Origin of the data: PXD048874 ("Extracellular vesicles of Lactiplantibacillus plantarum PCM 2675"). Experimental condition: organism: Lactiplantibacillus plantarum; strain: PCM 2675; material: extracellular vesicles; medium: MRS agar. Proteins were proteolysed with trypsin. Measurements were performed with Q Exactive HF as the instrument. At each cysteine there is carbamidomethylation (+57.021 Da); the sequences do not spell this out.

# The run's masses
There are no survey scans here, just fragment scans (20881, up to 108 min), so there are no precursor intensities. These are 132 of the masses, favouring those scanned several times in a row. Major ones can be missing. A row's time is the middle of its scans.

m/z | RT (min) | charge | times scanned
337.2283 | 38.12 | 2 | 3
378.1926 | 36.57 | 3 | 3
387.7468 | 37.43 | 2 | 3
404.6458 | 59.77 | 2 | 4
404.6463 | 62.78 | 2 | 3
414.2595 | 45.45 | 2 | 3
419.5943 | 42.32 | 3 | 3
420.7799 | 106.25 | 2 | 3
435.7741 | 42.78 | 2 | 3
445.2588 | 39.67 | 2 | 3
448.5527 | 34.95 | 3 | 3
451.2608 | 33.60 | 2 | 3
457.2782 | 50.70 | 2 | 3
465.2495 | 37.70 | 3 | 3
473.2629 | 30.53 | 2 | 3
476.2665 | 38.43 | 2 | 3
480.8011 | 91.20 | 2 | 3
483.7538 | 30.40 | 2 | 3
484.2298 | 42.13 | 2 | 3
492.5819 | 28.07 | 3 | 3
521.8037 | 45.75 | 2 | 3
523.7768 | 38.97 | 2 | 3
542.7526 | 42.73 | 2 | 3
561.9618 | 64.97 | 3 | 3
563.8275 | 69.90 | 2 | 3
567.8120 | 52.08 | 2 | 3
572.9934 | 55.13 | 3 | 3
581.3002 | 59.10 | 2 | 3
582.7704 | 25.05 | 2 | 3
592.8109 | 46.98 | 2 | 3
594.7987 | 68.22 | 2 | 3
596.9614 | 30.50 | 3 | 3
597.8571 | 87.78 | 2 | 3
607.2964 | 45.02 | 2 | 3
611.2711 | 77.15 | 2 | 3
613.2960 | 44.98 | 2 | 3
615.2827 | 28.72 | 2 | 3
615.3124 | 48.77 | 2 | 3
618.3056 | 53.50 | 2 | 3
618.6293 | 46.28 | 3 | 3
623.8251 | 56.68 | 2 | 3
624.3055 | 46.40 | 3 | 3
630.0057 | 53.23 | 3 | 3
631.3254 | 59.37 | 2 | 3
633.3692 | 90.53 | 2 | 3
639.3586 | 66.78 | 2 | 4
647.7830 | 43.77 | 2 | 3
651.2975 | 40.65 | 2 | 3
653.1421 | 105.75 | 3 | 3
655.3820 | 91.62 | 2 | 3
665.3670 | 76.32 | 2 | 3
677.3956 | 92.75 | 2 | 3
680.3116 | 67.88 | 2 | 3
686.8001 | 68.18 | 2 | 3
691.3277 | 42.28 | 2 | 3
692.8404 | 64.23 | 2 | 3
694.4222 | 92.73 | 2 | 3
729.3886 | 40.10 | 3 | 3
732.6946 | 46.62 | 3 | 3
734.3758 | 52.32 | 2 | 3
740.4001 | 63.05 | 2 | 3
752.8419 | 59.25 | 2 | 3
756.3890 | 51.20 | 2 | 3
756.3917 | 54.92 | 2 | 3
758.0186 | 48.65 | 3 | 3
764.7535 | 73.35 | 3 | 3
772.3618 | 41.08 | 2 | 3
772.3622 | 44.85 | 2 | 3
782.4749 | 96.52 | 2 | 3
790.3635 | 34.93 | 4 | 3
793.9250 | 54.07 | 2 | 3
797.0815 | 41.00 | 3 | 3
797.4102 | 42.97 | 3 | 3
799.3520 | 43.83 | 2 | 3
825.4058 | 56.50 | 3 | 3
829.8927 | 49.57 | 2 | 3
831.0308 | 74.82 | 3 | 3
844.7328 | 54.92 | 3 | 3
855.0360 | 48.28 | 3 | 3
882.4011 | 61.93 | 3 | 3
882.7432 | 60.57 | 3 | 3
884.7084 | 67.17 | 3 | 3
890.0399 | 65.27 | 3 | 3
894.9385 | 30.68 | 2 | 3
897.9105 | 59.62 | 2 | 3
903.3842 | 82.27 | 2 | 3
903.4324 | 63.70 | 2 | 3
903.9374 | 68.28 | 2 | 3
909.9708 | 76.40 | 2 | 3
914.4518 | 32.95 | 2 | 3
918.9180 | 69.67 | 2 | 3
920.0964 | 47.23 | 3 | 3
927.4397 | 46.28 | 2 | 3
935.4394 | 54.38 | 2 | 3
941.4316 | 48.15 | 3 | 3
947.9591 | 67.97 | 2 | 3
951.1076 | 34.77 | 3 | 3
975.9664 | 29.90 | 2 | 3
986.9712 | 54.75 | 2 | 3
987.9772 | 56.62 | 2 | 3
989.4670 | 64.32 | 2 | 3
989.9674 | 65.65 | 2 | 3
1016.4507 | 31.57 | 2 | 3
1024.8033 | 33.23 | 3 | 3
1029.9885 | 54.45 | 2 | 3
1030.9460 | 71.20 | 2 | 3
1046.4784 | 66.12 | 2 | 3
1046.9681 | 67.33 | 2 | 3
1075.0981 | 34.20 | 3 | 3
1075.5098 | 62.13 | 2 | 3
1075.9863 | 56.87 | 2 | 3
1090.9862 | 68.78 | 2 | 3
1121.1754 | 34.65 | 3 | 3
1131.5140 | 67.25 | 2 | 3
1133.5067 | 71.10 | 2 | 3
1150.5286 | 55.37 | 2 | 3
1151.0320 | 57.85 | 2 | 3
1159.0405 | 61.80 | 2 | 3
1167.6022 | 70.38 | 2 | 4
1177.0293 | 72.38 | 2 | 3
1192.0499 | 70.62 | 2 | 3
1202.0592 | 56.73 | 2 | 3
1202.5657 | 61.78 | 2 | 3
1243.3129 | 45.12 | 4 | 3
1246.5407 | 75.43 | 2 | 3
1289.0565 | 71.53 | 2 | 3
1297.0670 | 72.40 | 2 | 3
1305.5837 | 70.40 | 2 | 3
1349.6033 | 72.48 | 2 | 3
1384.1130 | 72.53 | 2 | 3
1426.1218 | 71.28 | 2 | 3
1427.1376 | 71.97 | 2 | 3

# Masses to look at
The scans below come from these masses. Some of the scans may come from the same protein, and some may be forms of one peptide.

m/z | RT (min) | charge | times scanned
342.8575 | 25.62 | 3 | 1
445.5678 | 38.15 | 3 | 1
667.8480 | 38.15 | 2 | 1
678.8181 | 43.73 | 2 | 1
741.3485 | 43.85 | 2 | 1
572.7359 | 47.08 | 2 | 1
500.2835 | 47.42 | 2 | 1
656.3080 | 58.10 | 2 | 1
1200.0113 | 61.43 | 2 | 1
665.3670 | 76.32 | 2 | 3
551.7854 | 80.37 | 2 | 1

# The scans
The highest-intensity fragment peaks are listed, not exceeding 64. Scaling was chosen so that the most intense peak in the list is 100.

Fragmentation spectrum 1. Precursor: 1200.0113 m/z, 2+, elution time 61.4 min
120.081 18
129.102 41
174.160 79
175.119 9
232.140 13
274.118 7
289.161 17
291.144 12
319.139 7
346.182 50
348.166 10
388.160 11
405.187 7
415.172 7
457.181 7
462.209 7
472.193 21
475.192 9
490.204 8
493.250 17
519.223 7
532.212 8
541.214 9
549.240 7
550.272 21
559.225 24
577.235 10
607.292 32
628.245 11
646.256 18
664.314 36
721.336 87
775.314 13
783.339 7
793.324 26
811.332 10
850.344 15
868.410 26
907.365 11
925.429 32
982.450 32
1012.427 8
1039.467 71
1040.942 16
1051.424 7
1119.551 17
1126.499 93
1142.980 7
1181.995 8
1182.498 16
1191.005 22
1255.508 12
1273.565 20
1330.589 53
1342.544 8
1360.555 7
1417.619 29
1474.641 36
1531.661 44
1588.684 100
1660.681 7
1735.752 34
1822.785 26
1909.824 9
What each peak is:
175.119,y1 +R
232.140,y2 +G
289.161,y3 +G
346.182,y4 +G
493.250,y5 +F
550.272,y6 +G
607.292,y7 +G
664.314,y8 +G
721.336,y9 +G
868.410,y10 +F
925.429,y11 +G
982.450,y12 +G
1039.467,y13 +G
1126.499,y14 +S
1273.565,y15 +F
1330.589,y16 +G
1417.619,y17 +S
1474.641,y18 +G
1531.661,y19 +G
1588.684,y20 +G
1735.752,y21 +F
1822.785,y22 +S
1909.824,y23 +S
1012.427,y25 2+ +GG
1040.942,y26 2+ +G
1142.980,y28 2+ +GF
319.139,b4
490.204,b7 +GGG
577.235,b8 +S
811.332,b10 +SF
1360.555,b17
415.172,b6-H2O
472.193,b7-H2O
559.225,b8-H2O
646.256,b9-H2O
793.324,b10-H2O
850.344,b11-H2O
907.365,b12-H2O
1051.424,b14-H2O
1255.508,b16-H2O
1342.544,b17-H2O
1660.681,b21-H2O
291.144,a4
462.209,a7
549.240,a8
783.339,a10
1191.005,precursor-H2O 2+
120.081,imm F
Possible peptides:
#1 GGGFGGGSSFGGGSGFSGGGFGGGGFGGGR (very strong)

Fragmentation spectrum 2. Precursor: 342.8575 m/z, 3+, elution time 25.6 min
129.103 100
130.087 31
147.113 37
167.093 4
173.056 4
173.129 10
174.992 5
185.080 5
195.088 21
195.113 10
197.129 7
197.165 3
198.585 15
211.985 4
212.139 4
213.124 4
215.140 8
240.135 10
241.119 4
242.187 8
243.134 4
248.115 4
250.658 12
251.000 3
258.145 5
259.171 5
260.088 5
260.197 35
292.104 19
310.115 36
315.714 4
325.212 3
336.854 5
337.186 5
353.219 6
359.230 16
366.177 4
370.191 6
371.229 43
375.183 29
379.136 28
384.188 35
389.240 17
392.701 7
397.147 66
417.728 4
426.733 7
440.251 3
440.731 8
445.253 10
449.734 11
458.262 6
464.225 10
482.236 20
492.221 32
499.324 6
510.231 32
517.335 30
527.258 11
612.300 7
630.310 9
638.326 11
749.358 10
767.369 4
What each peak is:
147.113,y1 +K
260.197,y2 +I
389.240,y3 +E
517.335,y4 +K
259.171,y4 2+
315.714,y5 2+ +L
359.230,y6 2+ +S
445.253,y8 2+ +GD
195.088,b2 +HG
310.115,b3 +D
397.147,b4 +S
510.231,b5 +L
638.326,b6 +K
767.369,b7 +E
384.188,b7 2+
440.731,b8 2+ +I
129.103,y1-H2O
130.087,y1-NH3
242.187,y2-H2O
371.229,y3-H2O
499.324,y4-H2O
250.658,y4-NH3 2+
292.104,b3-H2O
379.136,b4-H2O
492.221,b5-H2O
749.358,b7-H2O
375.183,b7-H2O 2+
167.093,a2
482.236,a5
336.854,precursor-H2O 3+
337.186,precursor-NH3 3+
173.056,internal GD
215.140,internal EI-CO
240.135,internal KE-H2O
243.134,internal EI
258.145,internal KE
260.088,internal GDS
458.262,internal SLKE
Possible peptides:
#1 HGDSLKEIK (very strong)

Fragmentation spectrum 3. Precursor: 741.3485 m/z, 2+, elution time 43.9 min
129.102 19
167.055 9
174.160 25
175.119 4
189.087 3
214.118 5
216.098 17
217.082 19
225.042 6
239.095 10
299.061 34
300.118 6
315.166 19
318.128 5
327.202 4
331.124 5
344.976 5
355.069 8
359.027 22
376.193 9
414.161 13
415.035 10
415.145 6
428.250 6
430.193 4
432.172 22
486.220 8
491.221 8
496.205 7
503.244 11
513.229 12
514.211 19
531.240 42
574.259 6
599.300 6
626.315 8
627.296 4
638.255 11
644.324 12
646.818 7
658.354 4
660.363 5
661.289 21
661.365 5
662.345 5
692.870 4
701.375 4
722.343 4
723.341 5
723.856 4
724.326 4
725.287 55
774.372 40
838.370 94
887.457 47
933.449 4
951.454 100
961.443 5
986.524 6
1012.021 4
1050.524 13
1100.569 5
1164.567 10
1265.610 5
What each peak is:
175.119,y1 +R
376.193,y3 +NS
491.221,y4 +D
638.255,y5 +M[+15.9949]
725.287,y6 +S
838.370,y7 +L
951.454,y8 +I
1050.524,y9 +V
1164.567,y10 +N
1265.610,y11 +T
217.082,b2 +TD
318.128,b3 +T
432.172,b4 +N
531.240,b5 +V
644.324,b6 +I
574.259,y5-CH4SO
661.289,y6-CH4SO
774.372,y7-CH4SO
887.457,y8-CH4SO
933.449,y8-H2O
986.524,y9-CH4SO
1100.569,y10-CH4SO
300.118,b3-H2O
414.161,b4-H2O
415.145,b4-NH3
513.229,b5-H2O
514.211,b5-NH3
626.315,b6-H2O
627.296,b6-NH3
189.087,a2
503.244,a5
214.118,internal NV
216.098,internal TN
315.166,internal TNV
327.202,internal NVI
331.124,internal DTN
428.250,internal TNVI
430.193,internal DTNV
Possible peptides:
#1 TDTNVILSM[+15.9949]DNSR (very strong)

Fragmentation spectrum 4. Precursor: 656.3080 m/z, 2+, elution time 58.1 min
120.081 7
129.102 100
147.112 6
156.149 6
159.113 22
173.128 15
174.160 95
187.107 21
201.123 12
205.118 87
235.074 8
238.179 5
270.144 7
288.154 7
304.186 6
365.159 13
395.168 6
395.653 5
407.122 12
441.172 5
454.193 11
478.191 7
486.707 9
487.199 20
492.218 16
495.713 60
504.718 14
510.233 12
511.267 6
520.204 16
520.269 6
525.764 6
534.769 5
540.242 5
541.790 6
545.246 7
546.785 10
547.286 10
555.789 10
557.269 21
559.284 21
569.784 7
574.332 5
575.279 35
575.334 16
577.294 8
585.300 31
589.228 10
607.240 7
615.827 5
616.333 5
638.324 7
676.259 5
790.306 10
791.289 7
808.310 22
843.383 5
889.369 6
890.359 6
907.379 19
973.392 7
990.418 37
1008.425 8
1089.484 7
What each peak is:
205.118,y2 +SV
304.186,y3 +V
235.074,b2 +M[+15.9949]S
407.122,b4 +GD
520.204,b5 +L
607.240,b6 +S
808.310,b8 +SN
907.379,b9 +V
1008.425,b10 +T
187.107,y2-H2O
589.228,b6-H2O
676.259,b7-H2O
790.306,b8-H2O
791.289,b8-NH3
843.383,b9-CH4SO
889.369,b9-H2O
890.359,b9-NH3
990.418,b10-H2O
1089.484,b11-H2O
270.144,internal LSS-H2O
288.154,internal LSS
Possible peptides:
#1 M[+15.9949]SGDLSSNVTVSV (very strong)

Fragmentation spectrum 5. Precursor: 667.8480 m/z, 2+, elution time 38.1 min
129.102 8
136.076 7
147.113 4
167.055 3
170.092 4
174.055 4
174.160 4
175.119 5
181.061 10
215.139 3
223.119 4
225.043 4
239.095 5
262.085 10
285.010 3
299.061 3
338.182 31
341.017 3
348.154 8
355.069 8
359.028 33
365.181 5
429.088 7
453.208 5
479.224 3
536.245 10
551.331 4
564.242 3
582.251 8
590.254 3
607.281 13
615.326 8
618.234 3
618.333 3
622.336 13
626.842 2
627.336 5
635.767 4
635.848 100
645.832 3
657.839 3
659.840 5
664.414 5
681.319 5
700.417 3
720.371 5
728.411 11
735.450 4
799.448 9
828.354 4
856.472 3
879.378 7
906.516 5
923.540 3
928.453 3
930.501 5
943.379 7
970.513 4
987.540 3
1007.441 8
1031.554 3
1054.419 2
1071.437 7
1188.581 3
What each peak is:
147.113,y1 +K
365.181,y2 +W[+31.9898]
479.224,y3 +N
536.245,y4 +G
607.281,y5 +A
720.371,y6 +I
930.501,y8 +PI
1031.554,y9 +T
615.326,b5
728.411,b6 +I
799.448,b7 +A
856.472,b8 +G
970.513,b9 +N
1188.581,b10 +W[+31.9898]
129.102,y1-H2O
348.154,y2-NH3
590.254,y5-NH3
551.331,b5-CH4SO
664.414,b6-CH4SO
735.450,b7-CH4SO
906.516,b9-CH4SO
700.417,a6
635.848,precursor-CH4SO 2+
Possible peptides:
#1 M[+15.9949]RTPIIAGNW[+31.9898]K (strong)

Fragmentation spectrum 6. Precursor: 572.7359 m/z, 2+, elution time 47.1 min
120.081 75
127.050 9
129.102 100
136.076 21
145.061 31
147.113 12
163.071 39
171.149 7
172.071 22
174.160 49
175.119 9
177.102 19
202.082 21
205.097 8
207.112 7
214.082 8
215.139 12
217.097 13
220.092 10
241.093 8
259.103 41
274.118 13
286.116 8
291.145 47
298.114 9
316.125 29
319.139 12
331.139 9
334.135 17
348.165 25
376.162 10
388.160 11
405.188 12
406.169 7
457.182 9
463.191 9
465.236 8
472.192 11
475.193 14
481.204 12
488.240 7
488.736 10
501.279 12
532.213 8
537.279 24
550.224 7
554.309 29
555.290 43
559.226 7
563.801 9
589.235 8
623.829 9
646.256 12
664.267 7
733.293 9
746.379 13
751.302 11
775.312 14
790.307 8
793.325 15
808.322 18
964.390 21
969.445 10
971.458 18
Relative to scan 1, the neutral mass is about 1254.55 Da lighter. Shared peaks include scan 1's b4. Shifted by that mass: that scan's y17 to 163.071 (y2 here), y18 to 220.092 (y3 here), y20 to 334.135 (y5 here), y21 to 481.204 (y6 here).
What each peak is:
163.071,y2 +SG
220.092,y3 +G
334.135,y5 +GG
481.204,y6 +F
172.071,b3 +GGG
319.139,b4 +F
376.162,b5 +G
664.267,b9
145.061,y2-H2O
202.082,y3-H2O
259.103,y4-H2O
316.125,y5-H2O
463.191,y6-H2O
550.224,y7-H2O
751.302,y10-H2O
808.322,y11-H2O
472.192,b7-H2O
559.226,b8-H2O
646.256,b9-H2O
793.325,b10-H2O
964.390,b13-H2O
291.145,a4
348.165,a5
120.081,imm F
Possible peptides:
#1 GGGFGGGSSFGGGSG (very strong)

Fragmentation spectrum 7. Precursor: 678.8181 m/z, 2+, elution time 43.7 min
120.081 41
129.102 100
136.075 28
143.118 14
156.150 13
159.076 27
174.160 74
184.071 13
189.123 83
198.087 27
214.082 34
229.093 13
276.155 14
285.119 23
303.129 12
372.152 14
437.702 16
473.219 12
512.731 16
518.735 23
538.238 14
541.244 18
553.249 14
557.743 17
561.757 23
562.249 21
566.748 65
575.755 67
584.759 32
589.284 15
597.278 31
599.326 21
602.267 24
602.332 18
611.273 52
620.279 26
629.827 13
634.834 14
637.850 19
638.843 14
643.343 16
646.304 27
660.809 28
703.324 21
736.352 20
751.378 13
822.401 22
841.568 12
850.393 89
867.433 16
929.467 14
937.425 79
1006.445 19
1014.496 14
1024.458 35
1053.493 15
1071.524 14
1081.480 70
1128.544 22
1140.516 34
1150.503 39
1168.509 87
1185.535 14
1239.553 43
What each peak is:
189.123,y2 +AV
276.155,y3 +S
867.433,y9
1014.496,y10 +F
1071.524,y11 +G
1128.544,y12 +G
229.093,b4
646.304,b8
703.324,b9 +G
850.393,b10 +F
937.425,b11 +S
1024.458,b12 +S
512.731,b12 2+
1081.480,b13 +G
541.244,b13 2+
1168.509,b14 +S
584.759,b14 2+
1239.553,b15 +A
620.279,b15 2+
1006.445,b12-H2O
1150.503,b14-H2O
575.755,b14-H2O 2+
611.273,b15-H2O 2+
822.401,a10
1140.516,a14
159.076,internal SA
303.129,internal SGSA
120.081,imm F
Possible peptides:
#1 GGGGGGFRGFSSGSAV (very strong)

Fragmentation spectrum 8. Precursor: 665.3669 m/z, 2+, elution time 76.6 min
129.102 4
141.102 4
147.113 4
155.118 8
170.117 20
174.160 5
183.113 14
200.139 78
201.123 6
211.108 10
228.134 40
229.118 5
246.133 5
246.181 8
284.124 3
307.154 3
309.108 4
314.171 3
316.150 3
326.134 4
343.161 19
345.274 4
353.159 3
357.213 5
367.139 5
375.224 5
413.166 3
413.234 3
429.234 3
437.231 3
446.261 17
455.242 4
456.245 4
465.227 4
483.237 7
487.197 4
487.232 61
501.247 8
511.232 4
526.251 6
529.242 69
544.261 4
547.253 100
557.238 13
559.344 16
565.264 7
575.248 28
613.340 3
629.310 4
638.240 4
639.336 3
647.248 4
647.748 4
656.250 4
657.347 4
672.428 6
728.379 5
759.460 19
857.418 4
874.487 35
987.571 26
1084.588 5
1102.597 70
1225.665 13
What each peak is:
147.113,y1 +K
246.181,y2 +V
375.224,y3 +E
446.261,y4 +A
559.344,y5 +I
672.428,y6 +I
759.460,y7 +S
874.487,y8 +D
987.571,y9 +L
1102.597,y10 +D
228.134,b2 +NL
343.161,b3 +D
456.245,b4 +L
129.102,y1-H2O
357.213,y3-H2O
429.234,y4-NH3
1084.588,y10-H2O
211.108,b2-NH3
326.134,b3-NH3
200.139,a2
183.113,internal SI-H2O
201.123,internal SI
229.118,internal LD
314.171,internal IAE
316.150,internal LDS
Possible peptides:
#1 NLDLDSIIAEVK (very strong)

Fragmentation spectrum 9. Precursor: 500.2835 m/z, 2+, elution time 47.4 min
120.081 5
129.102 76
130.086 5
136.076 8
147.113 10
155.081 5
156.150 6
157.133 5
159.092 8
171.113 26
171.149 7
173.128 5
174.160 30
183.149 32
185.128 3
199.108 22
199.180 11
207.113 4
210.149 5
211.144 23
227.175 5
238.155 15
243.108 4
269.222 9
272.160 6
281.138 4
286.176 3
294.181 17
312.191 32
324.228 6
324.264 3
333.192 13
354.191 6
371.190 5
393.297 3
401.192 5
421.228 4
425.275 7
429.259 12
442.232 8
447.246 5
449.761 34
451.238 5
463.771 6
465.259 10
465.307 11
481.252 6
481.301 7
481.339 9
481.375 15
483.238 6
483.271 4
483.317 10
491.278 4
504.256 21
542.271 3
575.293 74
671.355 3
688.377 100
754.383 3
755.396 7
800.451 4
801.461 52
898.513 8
What each peak is:
147.113,y1 +K
333.192,y2 +W
504.256,y4 +GN
575.293,y5 +A
688.377,y6 +I
801.461,y7 +I
898.513,y8 +P
449.761,y8 2+
199.108,b2 +TP
312.191,b3 +I
425.275,b4 +I
129.102,y1-H2O
130.086,y1-NH3
671.355,y6-NH3
294.181,b3-H2O
171.113,a2
491.278,precursor-H2O 2+
157.133,internal IA-CO
183.149,internal PI-CO
185.128,internal IA
199.180,internal II-CO
211.144,internal PI
227.175,internal II
243.108,internal AGN
324.228,internal PII
159.092,imm W
Possible peptides:
#1 TPIIAGNWK (very strong)

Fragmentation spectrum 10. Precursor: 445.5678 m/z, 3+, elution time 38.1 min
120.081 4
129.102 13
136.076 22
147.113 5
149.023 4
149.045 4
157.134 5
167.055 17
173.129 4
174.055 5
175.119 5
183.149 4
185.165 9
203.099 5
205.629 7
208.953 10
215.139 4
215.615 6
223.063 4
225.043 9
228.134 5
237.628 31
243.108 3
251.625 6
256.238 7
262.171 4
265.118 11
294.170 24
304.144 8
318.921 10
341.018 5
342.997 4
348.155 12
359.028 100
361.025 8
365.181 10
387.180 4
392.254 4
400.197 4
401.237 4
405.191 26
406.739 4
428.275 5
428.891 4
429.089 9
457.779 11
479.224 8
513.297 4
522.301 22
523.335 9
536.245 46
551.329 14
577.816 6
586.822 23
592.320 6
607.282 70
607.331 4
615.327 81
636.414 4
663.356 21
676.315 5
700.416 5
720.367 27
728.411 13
The same neutral mass as scan 5, at another charge and at about the same time. The peaks in common include scan 5's b5, b6, y1, y2, y3, y4, y5 and y6.
What each peak is:
147.113,y1 +K
365.181,y2 +W[+31.9898]
479.224,y3 +N
536.245,y4 +G
607.282,y5 +A
720.367,y6 +I
304.144,b2 +M[+15.9949]R
405.191,b3 +T
203.099,b3 2+
251.625,b4 2+ +P
615.327,b5 +I
728.411,b6 +I
129.102,y1-H2O
348.155,y2-NH3
387.180,b3-H2O
551.329,b5-CH4SO
700.416,a6
243.108,internal AGN
Possible peptides:
#1 M[+15.9949]RTPIIAGNW[+31.9898]K (strong)

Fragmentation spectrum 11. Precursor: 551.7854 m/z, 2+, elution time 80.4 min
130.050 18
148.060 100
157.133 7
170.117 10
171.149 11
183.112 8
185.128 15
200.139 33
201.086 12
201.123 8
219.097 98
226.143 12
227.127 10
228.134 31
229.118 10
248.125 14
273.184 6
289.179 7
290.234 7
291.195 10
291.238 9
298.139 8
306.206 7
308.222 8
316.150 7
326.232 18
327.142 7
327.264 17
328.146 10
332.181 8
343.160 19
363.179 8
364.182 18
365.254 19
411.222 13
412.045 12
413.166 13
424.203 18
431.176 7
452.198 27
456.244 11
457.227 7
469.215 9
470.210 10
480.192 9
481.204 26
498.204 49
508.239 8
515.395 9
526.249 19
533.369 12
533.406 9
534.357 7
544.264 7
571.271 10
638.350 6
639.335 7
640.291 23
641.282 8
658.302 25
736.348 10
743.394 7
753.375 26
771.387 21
Compared with scan 8, the neutral mass is about 227.16 Da lighter. Recurring here: scan 8's b2, b3 and b4. Shifted by that mass: scan 8's y3 to 148.060 (y1 here), y4 to 219.097 (y2 here), y5 to 332.181 (y3 here).
What each peak is:
148.060,y1 +E
219.097,y2 +A
332.181,y3 +I
228.134,b2 +NL
343.160,b3 +D
456.244,b4 +L
571.271,b5 +D
658.302,b6 +S
771.387,b7 +I
130.050,y1-H2O
201.086,y2-H2O
640.291,b6-H2O
641.282,b6-NH3
753.375,b7-H2O
200.139,a2
743.394,a7
157.133,internal IA-CO
183.112,internal SI-H2O
185.128,internal IA
201.123,internal SI
229.118,internal LD
298.139,internal LDS-H2O
316.150,internal LDS
431.176,internal DLDS
457.227,internal LDLD
Possible peptides:
#1 NLDLDSIIAE (very strong)

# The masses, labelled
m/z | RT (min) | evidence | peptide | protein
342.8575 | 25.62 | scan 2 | HGDSLKEIK | KRT2 of Homo sapiens (or a close relative), a contaminant
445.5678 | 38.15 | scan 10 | M[+15.9949]RTPIIAGNW[+31.9898]K | tpiA
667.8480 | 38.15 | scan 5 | M[+15.9949]RTPIIAGNW[+31.9898]K | tpiA
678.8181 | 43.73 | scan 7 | GGGGGGFRGFSSGSAV | KRT2 of Homo sapiens (or a close relative), a contaminant
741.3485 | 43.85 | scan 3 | TDTNVILSM[+15.9949]DNSR | KRT2 of Homo sapiens (or a close relative), a contaminant
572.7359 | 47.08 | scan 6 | GGGFGGGSSFGGGSG | KRT2 of Homo sapiens (or a close relative), a contaminant
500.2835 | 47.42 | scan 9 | TPIIAGNWK | tpiA
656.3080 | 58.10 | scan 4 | M[+15.9949]SGDLSSNVTVSV | KRT2 of Homo sapiens (or a close relative), a contaminant
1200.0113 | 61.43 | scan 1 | GGGFGGGSSFGGGSGFSGGGFGGGGFGGGR | KRT2 of Homo sapiens (or a close relative), a contaminant
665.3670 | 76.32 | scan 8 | NLDLDSIIAEVK | KRT2 of Homo sapiens (or a close relative), a contaminant
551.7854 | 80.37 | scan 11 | NLDLDSIIAE | KRT2 of Homo sapiens (or a close relative), a contaminant

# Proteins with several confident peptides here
- Scans 1, 2, 3, 4, 6, 7, 8 and 11: 8 peptides of Keratin, type II cytoskeletal 2 epidermal (KRT2, P35908, Homo sapiens), a common contaminant. These scans cover residues 13-28, 93-122, 329-353, 385-393 and 491-503 of its 639 residues.
- Scans 5, 9 and 10: 2 peptides of Triosephosphate isomerase (tpiA, Q88YH4, Lactiplantibacillus plantarum). These scans cover residues 1-11 of its 252 residues.